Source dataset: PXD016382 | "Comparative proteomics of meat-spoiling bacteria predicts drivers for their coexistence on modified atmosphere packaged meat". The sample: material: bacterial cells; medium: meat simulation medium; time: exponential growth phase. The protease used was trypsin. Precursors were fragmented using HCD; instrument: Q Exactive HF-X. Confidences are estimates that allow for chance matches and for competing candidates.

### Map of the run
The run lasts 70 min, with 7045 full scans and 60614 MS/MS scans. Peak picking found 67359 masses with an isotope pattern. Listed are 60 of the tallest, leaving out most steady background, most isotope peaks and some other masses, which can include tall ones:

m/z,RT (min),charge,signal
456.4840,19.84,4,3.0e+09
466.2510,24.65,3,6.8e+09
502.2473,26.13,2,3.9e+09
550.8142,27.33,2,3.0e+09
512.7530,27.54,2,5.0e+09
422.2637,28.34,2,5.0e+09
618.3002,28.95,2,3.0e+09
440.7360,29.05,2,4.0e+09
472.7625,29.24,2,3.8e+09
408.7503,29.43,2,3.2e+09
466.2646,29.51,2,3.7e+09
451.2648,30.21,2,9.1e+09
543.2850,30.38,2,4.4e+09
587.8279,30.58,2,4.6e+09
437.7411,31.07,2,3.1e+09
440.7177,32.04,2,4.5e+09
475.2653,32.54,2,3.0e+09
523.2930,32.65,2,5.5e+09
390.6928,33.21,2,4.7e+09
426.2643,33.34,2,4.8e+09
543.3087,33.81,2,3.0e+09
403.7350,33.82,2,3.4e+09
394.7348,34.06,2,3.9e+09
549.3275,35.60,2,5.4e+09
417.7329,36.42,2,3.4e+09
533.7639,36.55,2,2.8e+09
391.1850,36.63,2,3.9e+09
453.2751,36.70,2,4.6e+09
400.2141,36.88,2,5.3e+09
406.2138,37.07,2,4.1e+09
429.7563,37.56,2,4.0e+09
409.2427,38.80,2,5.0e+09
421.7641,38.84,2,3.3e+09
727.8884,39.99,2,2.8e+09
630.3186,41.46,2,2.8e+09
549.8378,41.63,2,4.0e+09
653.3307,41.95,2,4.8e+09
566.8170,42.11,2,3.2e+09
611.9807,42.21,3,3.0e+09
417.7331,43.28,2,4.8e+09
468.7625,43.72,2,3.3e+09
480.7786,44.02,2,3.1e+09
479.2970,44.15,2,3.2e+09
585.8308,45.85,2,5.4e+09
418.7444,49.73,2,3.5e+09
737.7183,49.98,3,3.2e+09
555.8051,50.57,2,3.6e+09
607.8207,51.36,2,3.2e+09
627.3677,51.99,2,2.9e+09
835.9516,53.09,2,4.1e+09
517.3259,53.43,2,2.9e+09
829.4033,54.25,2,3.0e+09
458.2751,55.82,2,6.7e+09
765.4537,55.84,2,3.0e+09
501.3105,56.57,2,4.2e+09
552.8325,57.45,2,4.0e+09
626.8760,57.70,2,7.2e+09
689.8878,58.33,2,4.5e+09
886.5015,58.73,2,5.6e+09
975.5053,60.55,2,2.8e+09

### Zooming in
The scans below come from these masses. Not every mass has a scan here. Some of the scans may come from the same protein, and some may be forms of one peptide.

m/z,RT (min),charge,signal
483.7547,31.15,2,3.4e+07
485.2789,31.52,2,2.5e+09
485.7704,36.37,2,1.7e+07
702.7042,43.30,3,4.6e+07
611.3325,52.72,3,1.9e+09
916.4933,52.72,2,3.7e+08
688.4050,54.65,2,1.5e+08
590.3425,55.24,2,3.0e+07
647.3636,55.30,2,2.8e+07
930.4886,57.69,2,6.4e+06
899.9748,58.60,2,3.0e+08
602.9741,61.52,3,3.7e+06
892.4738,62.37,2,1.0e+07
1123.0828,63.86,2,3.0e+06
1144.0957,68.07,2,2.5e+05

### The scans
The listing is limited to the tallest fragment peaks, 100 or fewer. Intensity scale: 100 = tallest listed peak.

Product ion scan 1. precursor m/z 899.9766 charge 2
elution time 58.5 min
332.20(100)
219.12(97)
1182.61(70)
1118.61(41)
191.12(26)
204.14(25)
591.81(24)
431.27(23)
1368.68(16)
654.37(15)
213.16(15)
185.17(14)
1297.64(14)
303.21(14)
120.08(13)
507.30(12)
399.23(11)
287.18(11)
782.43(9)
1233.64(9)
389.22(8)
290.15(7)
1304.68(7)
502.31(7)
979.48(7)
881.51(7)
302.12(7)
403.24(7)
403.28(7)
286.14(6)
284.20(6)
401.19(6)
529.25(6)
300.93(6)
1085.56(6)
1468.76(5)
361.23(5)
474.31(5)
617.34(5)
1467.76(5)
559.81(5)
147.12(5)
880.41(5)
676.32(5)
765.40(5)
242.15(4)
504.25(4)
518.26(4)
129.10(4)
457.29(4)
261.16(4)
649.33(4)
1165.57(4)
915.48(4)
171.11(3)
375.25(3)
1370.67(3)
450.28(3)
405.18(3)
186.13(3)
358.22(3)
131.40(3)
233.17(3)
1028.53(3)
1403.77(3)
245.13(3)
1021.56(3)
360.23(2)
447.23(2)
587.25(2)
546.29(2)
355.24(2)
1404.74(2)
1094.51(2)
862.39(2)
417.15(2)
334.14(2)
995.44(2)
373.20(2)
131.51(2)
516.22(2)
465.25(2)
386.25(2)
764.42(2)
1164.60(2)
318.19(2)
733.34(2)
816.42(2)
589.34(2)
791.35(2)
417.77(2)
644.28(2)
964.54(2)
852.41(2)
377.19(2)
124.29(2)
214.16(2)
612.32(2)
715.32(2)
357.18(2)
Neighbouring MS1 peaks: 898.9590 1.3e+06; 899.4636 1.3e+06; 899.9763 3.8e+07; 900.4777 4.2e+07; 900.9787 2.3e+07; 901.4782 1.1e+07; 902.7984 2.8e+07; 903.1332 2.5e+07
Fragment annotation:
147.12  y1+ +K
204.14  y2+ +G
303.21  y3+ +V
450.28  y4+ +F
507.30  y5+ +G
654.37  y6+ +F
782.43  y7+ +Q
1028.53  y9+ +M(+15.99)V
1085.56  y10+ +G
1182.61  y11+ +P
591.81  y11++
1297.64  y12+ +D
649.33  y12++
1368.68  y13+ +A
1467.76  y14+ +V
219.12  b2+ +AF
332.20  b3+ +I
431.27  b4+ +V
502.31  b5+ +A
617.34  b6+ +D
129.10  y1-H2O+
186.13  y2-H2O+
765.40  y7-NH3+
964.54  y9-CH4SO+
1021.56  y10-CH4SO+
1118.61  y11-CH4SO+
559.81  y11-CH4SO++
1233.64  y12-CH4SO+
1304.68  y13-CH4SO+
191.12  a2+
403.28  a4+
474.31  a5+
589.34  a6+
171.11  int. VA
185.17  int. IV-CO
213.16  int. IV
233.17  int. FI-CO
261.16  int. FI
284.20  int. IVA
286.14  int. VAD
302.12  int. PGM(+15.99)
360.23  int. FIV
399.23  int. IVAD
401.19  int. PGM(+15.99)V
417.15  int. DPGM(+15.99)
529.25  int. PGM(+15.99)VQ
676.32  int. PGM(+15.99)VQF
120.08  imm(F)
214.16  int. IV isotope
1468.76  y14+ isotope
Suggested sequence: AFIVADPGM(+15.99)VQFGFVGK (almost certain, 99%)
From: Aldehyde-alcohol dehydrogenase (adhE, A0A9Q3SXY5)

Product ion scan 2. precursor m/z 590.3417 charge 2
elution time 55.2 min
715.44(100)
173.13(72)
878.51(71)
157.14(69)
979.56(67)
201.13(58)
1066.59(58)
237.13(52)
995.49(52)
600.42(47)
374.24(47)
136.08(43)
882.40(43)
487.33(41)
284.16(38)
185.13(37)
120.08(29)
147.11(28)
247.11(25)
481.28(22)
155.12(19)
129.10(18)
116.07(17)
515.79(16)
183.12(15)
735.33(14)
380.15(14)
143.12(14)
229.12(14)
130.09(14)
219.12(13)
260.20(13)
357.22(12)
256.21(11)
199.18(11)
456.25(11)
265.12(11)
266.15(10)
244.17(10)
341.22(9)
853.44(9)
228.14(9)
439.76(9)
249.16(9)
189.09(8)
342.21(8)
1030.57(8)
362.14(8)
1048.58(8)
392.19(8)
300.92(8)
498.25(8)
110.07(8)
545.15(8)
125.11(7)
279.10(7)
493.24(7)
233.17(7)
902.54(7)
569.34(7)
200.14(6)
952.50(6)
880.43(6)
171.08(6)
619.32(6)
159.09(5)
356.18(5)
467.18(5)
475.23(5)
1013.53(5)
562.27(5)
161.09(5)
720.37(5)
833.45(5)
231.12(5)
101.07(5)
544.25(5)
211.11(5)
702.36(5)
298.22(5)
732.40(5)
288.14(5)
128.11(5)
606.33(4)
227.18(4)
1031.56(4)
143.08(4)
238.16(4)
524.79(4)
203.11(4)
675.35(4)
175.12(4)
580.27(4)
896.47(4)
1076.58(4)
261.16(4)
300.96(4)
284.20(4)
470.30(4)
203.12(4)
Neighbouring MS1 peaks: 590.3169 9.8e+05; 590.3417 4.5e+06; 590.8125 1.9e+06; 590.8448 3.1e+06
Fragment annotation:
147.11  y1+ +K
260.20  y2+ +I
374.24  y3+ +N
487.33  y4+ +L
600.42  y5+ +L
715.44  y6+ +D
878.51  y7+ +Y
439.76  y7++
979.56  y8+ +T
1066.59  y9+ +S
201.13  b2+ +LS
580.27  b5+ +TYD
129.10  y1-H2O+
130.09  y1-NH3+
357.22  y3-NH3+
470.30  y4-NH3+
481.28  y8-H2O++
1048.58  y9-H2O+
524.79  y9-H2O++
183.12  b2-H2O+
284.16  b3-H2O+
675.35  b6-H2O+
173.13  a2+
161.09  int. ST-CO
171.08  int. ST-H2O
189.09  int. ST
199.18  int. LL-CO
200.14  int. LN-CO
227.18  int. LL
228.14  int. LN
229.12  int. DL
237.13  int. TY-CO
247.11  int. TY-H2O
265.12  int. TY
279.10  int. YD
341.22  int. LLN
342.21  int. DLL
362.14  int. TYD-H2O
380.15  int. TYD
392.19  int. YDL
456.25  int. DLLN
467.18  int. STYD
136.08  imm(Y)
Suggested sequence: LSTYDLLNIK (almost certain, 99%)
From: Aldehyde-alcohol dehydrogenase (adhE, A0A9Q3SXY5)

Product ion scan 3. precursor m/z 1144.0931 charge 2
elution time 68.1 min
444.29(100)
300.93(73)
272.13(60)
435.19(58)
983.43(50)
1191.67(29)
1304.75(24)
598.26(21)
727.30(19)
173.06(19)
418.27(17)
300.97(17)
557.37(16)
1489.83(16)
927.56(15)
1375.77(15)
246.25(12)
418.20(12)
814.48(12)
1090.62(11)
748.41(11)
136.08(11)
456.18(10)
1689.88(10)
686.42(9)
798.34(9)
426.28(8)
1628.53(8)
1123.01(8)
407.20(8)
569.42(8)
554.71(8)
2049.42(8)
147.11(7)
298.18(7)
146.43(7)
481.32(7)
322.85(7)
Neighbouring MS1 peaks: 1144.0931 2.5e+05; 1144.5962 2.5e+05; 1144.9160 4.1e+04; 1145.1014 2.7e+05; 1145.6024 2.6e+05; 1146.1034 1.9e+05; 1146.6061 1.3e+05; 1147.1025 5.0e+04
Fragment annotation:
147.11  y1+ +K
444.29  y4+ +PSI
557.37  y5+ +L
686.42  y6+ +E
814.48  y7+ +Q
927.56  y8+ +L
1090.62  y9+ +Y
1191.67  y10+ +T
1304.75  y11+ +I
1375.77  y12+ +A
1489.83  y13+ +N
173.06  b1+ +(+43.01)-E
272.13  b2+ +V
435.19  b3+ +Y
598.26  b4+ +Y
727.30  b5+ +E
798.34  b6+ +A
983.43  b8+ +NA
426.28  y4-H2O+
407.20  a3+
298.18  int. LPS
456.18  int. YYE
136.08  imm(Y)
Suggested sequence: (+43.01)-EVYYEANAITYLQELPSIK (highly likely, 90%)
From: Aldehyde-alcohol dehydrogenase (adhE, A0A9Q3SXY5)

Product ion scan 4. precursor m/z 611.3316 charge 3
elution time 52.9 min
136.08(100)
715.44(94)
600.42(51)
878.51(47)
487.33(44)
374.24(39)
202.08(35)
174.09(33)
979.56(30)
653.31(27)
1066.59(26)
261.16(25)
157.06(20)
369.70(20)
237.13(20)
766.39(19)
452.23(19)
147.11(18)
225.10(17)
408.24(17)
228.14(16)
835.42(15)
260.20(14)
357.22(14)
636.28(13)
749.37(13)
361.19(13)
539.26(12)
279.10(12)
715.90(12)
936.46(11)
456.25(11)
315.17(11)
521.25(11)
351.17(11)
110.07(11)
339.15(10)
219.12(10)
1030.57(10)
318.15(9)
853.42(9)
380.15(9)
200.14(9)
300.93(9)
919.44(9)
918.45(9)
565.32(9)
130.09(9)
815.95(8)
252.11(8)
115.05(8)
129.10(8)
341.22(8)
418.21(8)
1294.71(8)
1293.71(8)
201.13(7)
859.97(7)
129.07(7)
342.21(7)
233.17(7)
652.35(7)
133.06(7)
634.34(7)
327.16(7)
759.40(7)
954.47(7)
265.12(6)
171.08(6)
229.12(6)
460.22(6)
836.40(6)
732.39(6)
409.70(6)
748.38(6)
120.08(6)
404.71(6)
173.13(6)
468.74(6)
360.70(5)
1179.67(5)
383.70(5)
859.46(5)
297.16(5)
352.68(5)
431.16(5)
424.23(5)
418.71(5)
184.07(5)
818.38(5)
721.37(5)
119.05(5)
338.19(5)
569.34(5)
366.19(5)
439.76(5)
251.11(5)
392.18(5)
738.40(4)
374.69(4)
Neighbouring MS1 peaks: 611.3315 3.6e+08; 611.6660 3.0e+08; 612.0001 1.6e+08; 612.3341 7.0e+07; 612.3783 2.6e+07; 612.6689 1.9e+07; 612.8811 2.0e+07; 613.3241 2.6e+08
Relative to scan 2, the neutral mass is about 652.30 Da heavier. Shared peaks include scan 2's y3+, y4+, y5+, y6+, y7+, y7++, y8+ and y9+. Moved by the same mass: that scan's b2+ to 853.42 (b8+ here).
Fragment annotation:
147.11  y1+ +K
260.20  y2+ +I
374.24  y3+ +N
487.33  y4+ +L
600.42  y5+ +L
715.44  y6+ +D
878.51  y7+ +Y
439.76  y7++
979.56  y8+ +T
1066.59  y9+ +S
1179.67  y10+ +L
1293.71  y11+ +N
715.90  y12++ +H
759.40  y13++ +S
815.95  y14++ +L
859.46  y15++ +S
202.08  b2+ +NS
315.17  b3+ +L
539.26  b5+ +SH
653.31  b6+ +N
327.16  b6++
766.39  b7+ +L
383.70  b7++
853.42  b8+ +S
954.47  b9+ +T
129.10  y1-H2O+
130.09  y1-NH3+
357.22  y3-NH3+
184.07  b2-H2O+
297.16  b3-H2O+
521.25  b5-H2O+
636.28  b6-NH3+
318.15  b6-H2O++
748.38  b7-H2O+
749.37  b7-NH3+
374.69  b7-H2O++
835.42  b8-H2O+
836.40  b8-NH3+
418.21  b8-H2O++
418.71  b8-NH3++
936.46  b9-H2O+
468.74  b9-H2O++
174.09  a2+
738.40  a7+
173.13  int. SL-CO
200.14  int. NL-CO
201.13  int. SL
225.10  int. SH
228.14  int. NL
229.12  int. DL
237.13  int. TY-CO
251.11  int. YD-CO
252.11  int. HN
265.12  int. TY
279.10  int. YD
338.19  int. LSH
339.15  int. SHN
341.22  int. LLN
342.21  int. DLL
380.15  int. TYD
392.18  int. YDL
452.23  int. LSHN
456.25  int. DLLN
110.07  imm(H)
136.08  imm(Y)
1294.71  y11+ isotope
Suggested sequence: NSLSHNLSTYDLLNIK (almost certain, 99%)
From: Aldehyde-alcohol dehydrogenase (adhE, A0A9Q3SXY5)

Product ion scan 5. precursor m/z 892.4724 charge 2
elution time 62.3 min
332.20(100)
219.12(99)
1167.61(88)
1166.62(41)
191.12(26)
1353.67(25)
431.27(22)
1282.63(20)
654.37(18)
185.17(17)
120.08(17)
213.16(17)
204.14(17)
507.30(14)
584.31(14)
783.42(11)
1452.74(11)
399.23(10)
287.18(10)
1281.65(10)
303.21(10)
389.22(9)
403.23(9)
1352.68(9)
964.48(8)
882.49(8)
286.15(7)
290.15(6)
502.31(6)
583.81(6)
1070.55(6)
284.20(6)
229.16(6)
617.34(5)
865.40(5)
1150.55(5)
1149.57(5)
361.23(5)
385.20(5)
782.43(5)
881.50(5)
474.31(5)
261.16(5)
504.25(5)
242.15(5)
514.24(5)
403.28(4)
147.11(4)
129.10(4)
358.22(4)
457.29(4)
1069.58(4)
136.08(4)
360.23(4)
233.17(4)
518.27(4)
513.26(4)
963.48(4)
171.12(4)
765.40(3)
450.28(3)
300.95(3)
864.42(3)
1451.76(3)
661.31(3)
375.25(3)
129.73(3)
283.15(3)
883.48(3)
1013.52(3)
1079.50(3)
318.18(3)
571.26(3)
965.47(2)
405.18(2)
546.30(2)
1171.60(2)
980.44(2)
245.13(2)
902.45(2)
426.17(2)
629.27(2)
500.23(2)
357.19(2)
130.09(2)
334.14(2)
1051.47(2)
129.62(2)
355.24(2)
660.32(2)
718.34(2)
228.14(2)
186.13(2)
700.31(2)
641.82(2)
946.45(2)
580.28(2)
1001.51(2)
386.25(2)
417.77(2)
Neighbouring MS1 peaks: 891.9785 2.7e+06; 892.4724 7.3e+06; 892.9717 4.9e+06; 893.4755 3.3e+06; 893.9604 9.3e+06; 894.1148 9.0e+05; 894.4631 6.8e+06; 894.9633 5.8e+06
Compared with scan 1, the neutral mass is about 15.01 Da lighter. Recurring here: that scan's b5+, b6+, y1+, y2+, y3+, y4+, y5+ and y6+. Moved by the same mass, divided by the ion's charge: that scan's y9+ to 1013.52, y10+ to 1070.55, y11+ to 1167.61, y11++ to 584.31, y12+ to 1282.63.
Fragment annotation:
147.11  y1+ +K
204.14  y2+ +G
303.21  y3+ +V
450.28  y4+ +F
507.30  y5+ +G
654.37  y6+ +F
783.42  y7+ +Q(+0.98)
882.49  y8+ +V
1013.52  y9+ +M
1070.55  y10+ +G
1167.61  y11+ +P
584.31  y11++
1282.63  y12+ +D
641.82  y12++
1353.67  y13+ +A
1452.74  y14+ +V
219.12  b2+ +AF
332.20  b3+ +I
431.27  b4+ +V
502.31  b5+ +A
617.34  b6+ +D
902.45  b9+ +PGM
1001.51  b10+ +V
129.10  y1-H2O+
130.09  y1-NH3+
186.13  y2-H2O+
191.12  a2+
474.31  a5+
883.48  p-H2O++
171.12  int. VA
185.17  int. IV-CO
213.16  int. IV
233.17  int. FI-CO
261.16  int. FI
284.20  int. IVA
334.14  int. Q(+0.98)FG
360.23  int. FIV
385.20  int. PGMV
399.23  int. IVAD
514.24  int. PGMVQ(+0.98)
661.31  int. PGMVQ(+0.98)F
120.08  imm(F)
Suggested sequence: AFIVADPGMVQ(+0.98)FGFVGK (highly likely, 90%)
From: Aldehyde-alcohol dehydrogenase (adhE, A0A9Q3SXY5)

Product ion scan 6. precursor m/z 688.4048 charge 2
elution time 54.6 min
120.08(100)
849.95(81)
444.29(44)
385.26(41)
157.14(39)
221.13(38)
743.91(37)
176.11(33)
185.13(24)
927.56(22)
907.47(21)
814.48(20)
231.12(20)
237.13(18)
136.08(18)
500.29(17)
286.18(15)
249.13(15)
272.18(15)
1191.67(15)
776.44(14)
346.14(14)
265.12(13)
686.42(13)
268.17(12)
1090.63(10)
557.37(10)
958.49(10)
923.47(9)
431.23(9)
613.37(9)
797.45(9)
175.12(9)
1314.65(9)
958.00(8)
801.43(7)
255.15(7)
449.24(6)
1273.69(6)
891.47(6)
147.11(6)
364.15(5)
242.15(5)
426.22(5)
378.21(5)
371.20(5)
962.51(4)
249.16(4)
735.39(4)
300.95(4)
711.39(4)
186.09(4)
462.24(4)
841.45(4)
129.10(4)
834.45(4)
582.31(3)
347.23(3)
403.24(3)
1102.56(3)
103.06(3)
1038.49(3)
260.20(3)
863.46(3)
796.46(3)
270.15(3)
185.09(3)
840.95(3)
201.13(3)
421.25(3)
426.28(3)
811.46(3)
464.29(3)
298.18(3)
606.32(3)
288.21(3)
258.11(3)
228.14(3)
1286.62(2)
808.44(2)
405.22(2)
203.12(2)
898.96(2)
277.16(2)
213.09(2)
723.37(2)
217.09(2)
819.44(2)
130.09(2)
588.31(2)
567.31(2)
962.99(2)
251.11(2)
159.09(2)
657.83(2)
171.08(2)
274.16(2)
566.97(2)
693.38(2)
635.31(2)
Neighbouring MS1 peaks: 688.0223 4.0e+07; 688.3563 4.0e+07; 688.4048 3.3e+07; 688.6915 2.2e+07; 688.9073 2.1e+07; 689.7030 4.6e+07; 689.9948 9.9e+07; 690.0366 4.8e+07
Relative to scan 3, the neutral mass is about 911.38 Da lighter. Recurring here: scan 3's y1+, y4+, y5+, y6+, y7+, y8+, y9+ and y10+.
Fragment annotation:
147.11  y1+ +K
260.20  y2+ +I
347.23  y3+ +S
444.29  y4+ +P
557.37  y5+ +L
686.42  y6+ +E
814.48  y7+ +Q
927.56  y8+ +L
464.29  y8++
1090.63  y9+ +Y
1191.67  y10+ +T
185.13  b2+ +AI
286.18  b3+ +T
449.24  b4+ +Y
819.44  b7+ +LQE
129.10  y1-H2O+
130.09  y1-NH3+
426.28  y4-H2O+
796.46  y7-H2O+
797.45  y7-NH3+
268.17  b3-H2O+
431.23  b4-H2O+
801.43  b7-H2O+
157.14  a2+
421.25  a4+
298.18  int. LPS
371.20  int. LQE
378.21  int. ITY
136.08  imm(Y)
Suggested sequence: AITYLQELPSIK (almost certain, 99%)
From: Aldehyde-alcohol dehydrogenase (adhE, A0A9Q3SXY5)

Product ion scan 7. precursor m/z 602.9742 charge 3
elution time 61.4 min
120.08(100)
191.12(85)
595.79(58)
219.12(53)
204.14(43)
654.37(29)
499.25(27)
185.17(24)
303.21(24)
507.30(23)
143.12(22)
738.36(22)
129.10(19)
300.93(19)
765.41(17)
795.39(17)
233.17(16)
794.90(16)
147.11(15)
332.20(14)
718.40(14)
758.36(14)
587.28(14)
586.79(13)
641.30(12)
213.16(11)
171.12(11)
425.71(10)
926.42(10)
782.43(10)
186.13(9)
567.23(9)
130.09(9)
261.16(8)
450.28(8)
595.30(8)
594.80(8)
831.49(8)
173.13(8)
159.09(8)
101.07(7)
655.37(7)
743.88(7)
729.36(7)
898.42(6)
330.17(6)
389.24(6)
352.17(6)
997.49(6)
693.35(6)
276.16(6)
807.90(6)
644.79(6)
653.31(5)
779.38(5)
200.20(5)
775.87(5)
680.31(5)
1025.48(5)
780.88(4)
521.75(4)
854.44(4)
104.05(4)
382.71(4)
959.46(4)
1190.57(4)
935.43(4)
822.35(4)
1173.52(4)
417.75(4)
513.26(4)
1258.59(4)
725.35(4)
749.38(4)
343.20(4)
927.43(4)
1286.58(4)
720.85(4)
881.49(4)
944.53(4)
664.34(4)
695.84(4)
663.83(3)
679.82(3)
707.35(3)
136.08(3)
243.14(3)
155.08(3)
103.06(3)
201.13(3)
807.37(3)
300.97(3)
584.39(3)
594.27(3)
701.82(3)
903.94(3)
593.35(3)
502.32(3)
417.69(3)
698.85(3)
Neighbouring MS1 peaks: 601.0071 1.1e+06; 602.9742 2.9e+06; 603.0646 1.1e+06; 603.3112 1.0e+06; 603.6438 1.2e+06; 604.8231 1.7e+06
Against scan 1, the neutral mass is about 7.96 Da heavier. Recurring here: scan 1's b3+, y1+, y2+, y3+, y4+, y5+, y6+ and y7+. Shifted by that mass, divided by the ion's charge: scan 1's y12++ to 653.31.
Fragment annotation:
147.11  y1+ +K
204.14  y2+ +G
303.21  y3+ +V
450.28  y4+ +F
507.30  y5+ +G
654.37  y6+ +F
782.43  y7+ +Q
653.31  y12++
738.36  y14++ +VA
794.90  y15++ +I
219.12  b2+ +AF
332.20  b3+ +I
641.30  b6+ +VAD(+23.96)
926.42  b9+ +PGM
1025.48  b10+ +V
129.10  y1-H2O+
130.09  y1-NH3+
186.13  y2-H2O+
765.41  y7-NH3+
644.79  y12-NH3++
679.82  y13-H2O++
680.31  y13-NH3++
729.36  y14-H2O++
191.12  a2+
898.42  a9+
997.49  a10+
143.12  int. VA-CO
155.08  int. PG
171.12  int. VA
185.17  int. IV-CO
213.16  int. IV
233.17  int. FI-CO
261.16  int. FI
352.17  int. FGF
513.26  int. PGMVQ
101.07  imm(Q)
104.05  imm(M)
120.08  imm(F)
Suggested sequence: AFIVADPGMVQFGFVGK, carrying an aluminium ion in place of three protons (+23.958 Da) at an undetermined site (highly likely, 90%)
From: Aldehyde-alcohol dehydrogenase (adhE, A0A9Q3SXY5)

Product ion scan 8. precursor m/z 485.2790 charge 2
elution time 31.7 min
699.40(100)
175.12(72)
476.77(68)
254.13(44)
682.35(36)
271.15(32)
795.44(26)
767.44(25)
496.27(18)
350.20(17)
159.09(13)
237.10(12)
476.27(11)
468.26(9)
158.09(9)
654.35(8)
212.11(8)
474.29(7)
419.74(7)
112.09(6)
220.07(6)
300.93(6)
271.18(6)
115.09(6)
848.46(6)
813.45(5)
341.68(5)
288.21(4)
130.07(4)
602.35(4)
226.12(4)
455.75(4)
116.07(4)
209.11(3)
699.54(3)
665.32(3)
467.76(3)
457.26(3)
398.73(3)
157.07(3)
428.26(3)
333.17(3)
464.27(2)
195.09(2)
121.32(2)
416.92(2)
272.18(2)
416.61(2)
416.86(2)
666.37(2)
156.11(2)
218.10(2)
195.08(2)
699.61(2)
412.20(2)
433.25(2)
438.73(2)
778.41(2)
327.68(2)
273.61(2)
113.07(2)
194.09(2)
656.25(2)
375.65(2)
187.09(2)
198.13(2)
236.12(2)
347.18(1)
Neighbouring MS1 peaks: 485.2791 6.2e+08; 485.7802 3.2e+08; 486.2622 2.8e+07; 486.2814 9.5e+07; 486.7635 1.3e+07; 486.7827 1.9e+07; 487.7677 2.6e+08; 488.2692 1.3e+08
Fragment annotation:
175.12  y1+ +R
288.21  y2+ +I
474.29  y3+ +W
602.35  y4+ +Q
699.40  y5+ +P
350.20  y5++
428.26  y6++ +R
271.15  b2+ +NR
496.27  b4+ +PQ
682.35  b5+ +W
341.68  b5++
795.44  b6+ +I
158.09  y1-NH3+
271.18  y2-NH3+
457.26  y3-NH3+
419.74  y6-NH3++
254.13  b2-NH3+
665.32  b5-NH3+
333.17  b5-NH3++
778.41  b6-NH3+
654.35  a5+
767.44  a6+
476.27  p-H2O++
476.77  p-NH3++
198.13  int. PQ-CO
226.12  int. PQ
412.20  int. PQW
112.09  imm(R-NH3)
159.09  imm(W)
Suggested sequence: NRPQWIR (almost certain, 99%)
From: Aldehyde-alcohol dehydrogenase (adhE, A0A9Q3SXY5)

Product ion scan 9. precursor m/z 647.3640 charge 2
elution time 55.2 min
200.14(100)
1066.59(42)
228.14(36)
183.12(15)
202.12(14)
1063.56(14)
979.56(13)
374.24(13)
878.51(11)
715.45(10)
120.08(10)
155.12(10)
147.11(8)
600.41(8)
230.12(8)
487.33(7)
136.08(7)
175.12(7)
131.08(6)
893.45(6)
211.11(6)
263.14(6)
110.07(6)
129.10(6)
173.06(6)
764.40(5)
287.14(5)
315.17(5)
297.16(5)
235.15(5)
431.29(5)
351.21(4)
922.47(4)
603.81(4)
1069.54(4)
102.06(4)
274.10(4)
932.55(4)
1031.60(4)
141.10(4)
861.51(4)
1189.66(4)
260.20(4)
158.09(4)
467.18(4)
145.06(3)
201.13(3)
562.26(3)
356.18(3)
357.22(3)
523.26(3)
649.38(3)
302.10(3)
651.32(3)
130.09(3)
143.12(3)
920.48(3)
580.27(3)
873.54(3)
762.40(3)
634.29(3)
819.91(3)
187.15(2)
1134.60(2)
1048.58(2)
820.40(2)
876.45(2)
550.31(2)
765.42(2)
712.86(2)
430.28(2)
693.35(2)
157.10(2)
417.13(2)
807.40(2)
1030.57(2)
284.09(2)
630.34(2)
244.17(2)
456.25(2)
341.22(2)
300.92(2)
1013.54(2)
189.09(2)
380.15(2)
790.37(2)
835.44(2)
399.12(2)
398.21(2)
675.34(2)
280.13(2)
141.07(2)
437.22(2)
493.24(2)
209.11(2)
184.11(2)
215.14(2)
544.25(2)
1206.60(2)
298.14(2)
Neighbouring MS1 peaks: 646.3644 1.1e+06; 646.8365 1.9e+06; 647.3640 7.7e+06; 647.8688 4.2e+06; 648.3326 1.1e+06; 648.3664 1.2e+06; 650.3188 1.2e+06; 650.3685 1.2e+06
Relative to scan 2, the neutral mass is about 114.04 Da heavier. Recurring here: scan 2's y2+, y3+, y4+, y5+, y6+, y7+, y8+ and y9+. Shifted by that mass: scan 2's b2+ to 315.17 (b3+ here).
Fragment annotation:
147.11  y1+ +K
260.20  y2+ +I
374.24  y3+ +N
487.33  y4+ +L
600.41  y5+ +L
715.45  y6+ +D
878.51  y7+ +Y
979.56  y8+ +T
1066.59  y9+ +S
228.14  b2+ +NL
315.17  b3+ +S
807.40  b7+
920.48  b8+ +L
129.10  y1-H2O+
130.09  y1-NH3+
357.22  y3-NH3+
1048.58  y9-H2O+
211.11  b2-NH3+
297.16  b3-H2O+
298.14  b3-NH3+
398.21  b4-H2O+
562.26  b5-NH3+
790.37  b7-NH3+
200.14  a2+
183.12  int. LS-H2O
189.09  int. ST
201.13  int. LS
341.22  int. LLN
380.15  int. TYD
456.25  int. DLLN
467.18  int. STYD
493.24  int. TYDL
136.08  imm(Y)
Suggested sequence: NLSTYDLLNIK (almost certain, 99%)
From: Aldehyde-alcohol dehydrogenase (adhE, A0A9Q3SXY5)

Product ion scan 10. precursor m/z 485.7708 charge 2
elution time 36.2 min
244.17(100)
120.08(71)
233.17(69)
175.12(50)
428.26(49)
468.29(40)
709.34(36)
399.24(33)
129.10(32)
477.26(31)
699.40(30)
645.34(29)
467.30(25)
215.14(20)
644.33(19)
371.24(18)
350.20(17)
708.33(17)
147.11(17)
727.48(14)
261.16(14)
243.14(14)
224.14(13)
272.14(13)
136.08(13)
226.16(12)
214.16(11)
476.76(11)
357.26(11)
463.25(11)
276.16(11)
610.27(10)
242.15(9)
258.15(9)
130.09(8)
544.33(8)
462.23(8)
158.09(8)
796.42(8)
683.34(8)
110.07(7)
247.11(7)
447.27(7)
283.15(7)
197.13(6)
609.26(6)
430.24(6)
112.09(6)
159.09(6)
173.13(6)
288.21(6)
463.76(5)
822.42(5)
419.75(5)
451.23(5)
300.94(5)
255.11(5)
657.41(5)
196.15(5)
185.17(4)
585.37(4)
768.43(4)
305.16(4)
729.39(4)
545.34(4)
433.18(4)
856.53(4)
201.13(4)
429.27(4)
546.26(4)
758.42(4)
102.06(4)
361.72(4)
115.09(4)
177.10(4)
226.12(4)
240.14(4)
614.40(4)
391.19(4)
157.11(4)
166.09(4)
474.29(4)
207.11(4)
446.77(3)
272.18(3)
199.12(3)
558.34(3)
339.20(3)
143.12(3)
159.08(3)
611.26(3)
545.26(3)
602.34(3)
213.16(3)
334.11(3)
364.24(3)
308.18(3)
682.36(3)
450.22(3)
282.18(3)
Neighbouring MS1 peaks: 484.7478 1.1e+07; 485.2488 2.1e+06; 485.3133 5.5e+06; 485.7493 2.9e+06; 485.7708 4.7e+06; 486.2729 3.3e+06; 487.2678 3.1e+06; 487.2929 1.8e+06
Relative to scan 8, the neutral mass is about 0.98 Da heavier. Recurring here: that scan's y1+, y2+, y3+, y4+, y5+, y5++ and y6++. Shifted by that mass: that scan's b2+ to 272.14, b5+ to 683.34, b6+ to 796.42.
Fragment annotation:
175.12  y1+ +R
288.21  y2+ +I
474.29  y3+ +W
602.34  y4+ +Q
699.40  y5+ +P
350.20  y5++
428.26  y6++ +R
272.14  b2+ +N(+0.98)R
683.34  b5+ +PQW
796.42  b6+ +I
157.11  y1-H2O+
158.09  y1-NH3+
255.11  b2-NH3+
768.43  a6+
476.76  p-H2O++
477.26  p-NH3++
112.09  imm(R-NH3)
159.09  imm(W)
Suggested sequence: N(+0.98)RPQWIR (almost certain, 99%)
From: Aldehyde-alcohol dehydrogenase (adhE, A0A9Q3SXY5)

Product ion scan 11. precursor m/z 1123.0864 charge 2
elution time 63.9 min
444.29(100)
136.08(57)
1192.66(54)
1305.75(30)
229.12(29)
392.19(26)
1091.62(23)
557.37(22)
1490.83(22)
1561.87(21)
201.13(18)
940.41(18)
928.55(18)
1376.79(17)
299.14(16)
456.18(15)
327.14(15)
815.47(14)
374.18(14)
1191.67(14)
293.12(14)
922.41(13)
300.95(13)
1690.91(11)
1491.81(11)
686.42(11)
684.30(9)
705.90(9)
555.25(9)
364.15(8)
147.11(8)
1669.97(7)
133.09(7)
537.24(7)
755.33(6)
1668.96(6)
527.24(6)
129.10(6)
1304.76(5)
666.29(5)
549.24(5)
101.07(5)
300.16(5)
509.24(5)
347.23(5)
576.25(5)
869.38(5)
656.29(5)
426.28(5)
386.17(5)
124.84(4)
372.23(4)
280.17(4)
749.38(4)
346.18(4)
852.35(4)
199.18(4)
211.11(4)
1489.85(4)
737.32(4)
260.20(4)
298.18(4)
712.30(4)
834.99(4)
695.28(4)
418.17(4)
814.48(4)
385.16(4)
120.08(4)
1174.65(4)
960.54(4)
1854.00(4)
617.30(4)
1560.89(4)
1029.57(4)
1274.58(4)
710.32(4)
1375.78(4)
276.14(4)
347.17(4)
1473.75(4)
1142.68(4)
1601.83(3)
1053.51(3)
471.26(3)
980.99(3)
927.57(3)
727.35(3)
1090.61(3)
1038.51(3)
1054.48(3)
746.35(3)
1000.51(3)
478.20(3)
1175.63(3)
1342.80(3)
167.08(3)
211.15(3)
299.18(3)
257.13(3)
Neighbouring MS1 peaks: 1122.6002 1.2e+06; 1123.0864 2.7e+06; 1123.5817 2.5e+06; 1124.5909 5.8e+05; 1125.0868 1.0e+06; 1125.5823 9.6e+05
Compared with scan 3, the neutral mass is about 42.01 Da lighter. Recurring here: scan 3's y1+, y4+, y5+ and y6+.
Fragment annotation:
147.11  y1+ +K
260.20  y2+ +I
347.23  y3+ +S
444.29  y4+ +P
557.37  y5+ +L
686.42  y6+ +E
815.47  y7+ +Q(+0.98)
928.55  y8+ +L
1091.62  y9+ +Y
1192.66  y10+ +T
1305.75  y11+ +I
1376.79  y12+ +A
1490.83  y13+ +N
1561.87  y14+ +A
1690.91  y15+ +E
229.12  b2+ +EV
392.19  b3+ +Y
555.25  b4+ +Y
684.30  b5+ +E
755.33  b6+ +A
869.38  b7+ +N
940.41  b8+ +A
1053.51  b9+ +I
129.10  y1-H2O+
426.28  y4-H2O+
1174.65  y10-H2O+
1175.63  y10-NH3+
1000.51  y17-NH3++
211.11  b2-H2O+
374.18  b3-H2O+
537.24  b4-H2O+
666.29  b5-H2O+
737.32  b6-H2O+
852.35  b7-NH3+
922.41  b8-H2O+
201.13  a2+
211.15  int. LP
257.13  int. ANA
280.17  int. LPS-H2O
293.12  int. YE
298.18  int. LPS
299.14  int. YY-CO
299.18  int. NAI
327.14  int. YY
364.15  int. YEA
386.17  int. EANA
456.18  int. YYE
478.20  int. YEAN
136.08  imm(Y)
Suggested sequence: EVYYEANAITYLQ(+0.98)ELPSIK (almost certain, 99%)
From: Aldehyde-alcohol dehydrogenase (adhE, A0A9Q3SXY5)

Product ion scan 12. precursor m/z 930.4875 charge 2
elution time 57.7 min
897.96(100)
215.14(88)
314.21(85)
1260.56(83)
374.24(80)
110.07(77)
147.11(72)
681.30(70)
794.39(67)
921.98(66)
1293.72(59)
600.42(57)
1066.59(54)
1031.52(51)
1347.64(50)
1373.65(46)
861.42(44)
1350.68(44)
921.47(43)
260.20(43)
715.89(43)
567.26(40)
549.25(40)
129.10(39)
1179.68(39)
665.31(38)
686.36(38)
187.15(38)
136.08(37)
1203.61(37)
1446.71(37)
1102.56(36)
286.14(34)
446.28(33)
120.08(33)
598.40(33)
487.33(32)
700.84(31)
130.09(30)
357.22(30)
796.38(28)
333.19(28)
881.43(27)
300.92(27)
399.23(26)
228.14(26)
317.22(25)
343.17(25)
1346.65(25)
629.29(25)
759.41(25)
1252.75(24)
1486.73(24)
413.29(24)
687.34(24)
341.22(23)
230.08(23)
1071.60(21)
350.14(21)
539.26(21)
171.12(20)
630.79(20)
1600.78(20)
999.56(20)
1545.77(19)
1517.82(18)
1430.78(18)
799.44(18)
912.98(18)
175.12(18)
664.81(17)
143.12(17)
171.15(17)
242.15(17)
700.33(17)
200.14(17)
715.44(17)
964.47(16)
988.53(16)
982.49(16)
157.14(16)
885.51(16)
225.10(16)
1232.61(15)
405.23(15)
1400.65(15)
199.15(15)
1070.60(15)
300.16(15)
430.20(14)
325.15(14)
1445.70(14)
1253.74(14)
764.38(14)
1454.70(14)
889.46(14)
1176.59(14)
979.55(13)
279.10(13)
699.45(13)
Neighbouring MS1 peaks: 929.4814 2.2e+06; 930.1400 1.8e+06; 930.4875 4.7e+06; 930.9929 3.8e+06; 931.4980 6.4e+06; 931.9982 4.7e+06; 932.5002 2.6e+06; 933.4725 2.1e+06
Against scan 4, the neutral mass is about 27.99 Da heavier. Shared peaks include that scan's y5+, y6+, y8+, y9+, y10+, y11+, y12++ and y13++. Moved by the same mass: that scan's b2+ to 230.08, b3+ to 343.17, b5+ to 567.26, b6+ to 681.30, b7+ to 794.39.
Fragment annotation:
147.11  y1+ +K
260.20  y2+ +I
374.24  y3+ +N
487.33  y4+ +L
600.42  y5+ +L
715.44  y6+ +D
979.55  y8+ +TY
1066.59  y9+ +S
1179.68  y10+ +L
1293.72  y11+ +N
1430.78  y12+ +H
715.89  y12++
1517.82  y13+ +S
759.41  y13++
230.08  b2+ +NS(+27.99)
343.17  b3+ +L
430.20  b4+ +S
567.26  b5+ +H
681.30  b6+ +N
794.39  b7+ +L
881.43  b8+ +S
1260.56  b11+ +TYD
630.79  b11++
1373.65  b12+ +L
1486.73  b13+ +L
1600.78  b14+ +N
129.10  y1-H2O+
130.09  y1-NH3+
357.22  y3-NH3+
325.15  b3-H2O+
549.25  b5-H2O+
964.47  b9-H2O+
539.26  a5+
921.98  p-NH3++
200.14  int. NL-CO
225.10  int. SH
228.14  int. NL
279.10  int. YD
341.22  int. LLN
110.07  imm(H)
136.08  imm(Y)
Suggested sequence: NS(+27.99)LSHNLSTYDLLNIK (about even, 50%); or (+27.99)-NSLSHNLSTYDLLNIK (less likely, 35%)
From: Aldehyde-alcohol dehydrogenase (adhE, A0A9Q3SXY5)

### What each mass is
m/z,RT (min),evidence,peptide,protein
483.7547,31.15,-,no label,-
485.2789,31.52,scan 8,NRPQWIR,adhE
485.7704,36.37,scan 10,N(+0.98)RPQWIR,adhE
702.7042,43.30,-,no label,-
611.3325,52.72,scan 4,NSLSHNLSTYDLLNIK,adhE
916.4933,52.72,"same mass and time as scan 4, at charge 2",NSLSHNLSTYDLLNIK,adhE
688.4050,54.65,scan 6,AITYLQELPSIK,adhE
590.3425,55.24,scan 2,LSTYDLLNIK,adhE
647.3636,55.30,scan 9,NLSTYDLLNIK,adhE
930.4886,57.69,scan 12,NS(+27.99)LSHNLSTYDLLNIK (site uncertain),adhE
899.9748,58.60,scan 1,AFIVADPGM(+15.99)VQFGFVGK,adhE
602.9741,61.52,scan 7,"AFIVADPGMVQFGFVGK and an aluminium ion in place of three protons (+23.958 Da), position not fixed by the fragments",adhE
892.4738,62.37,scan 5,AFIVADPGMVQ(+0.98)FGFVGK,adhE
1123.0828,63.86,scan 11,EVYYEANAITYLQ(+0.98)ELPSIK,adhE
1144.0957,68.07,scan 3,(+43.01)-EVYYEANAITYLQELPSIK,adhE

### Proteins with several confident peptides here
- Scans 1, 2, 3, 4, 5, 6, 7, 8, 9, 10, 11 and 12: 7 peptides of Aldehyde-alcohol dehydrogenase (adhE, A0A9Q3SXY5). These scans cover residues 451-466, 473-479, 483-501 and 503-519 of its 900 residues.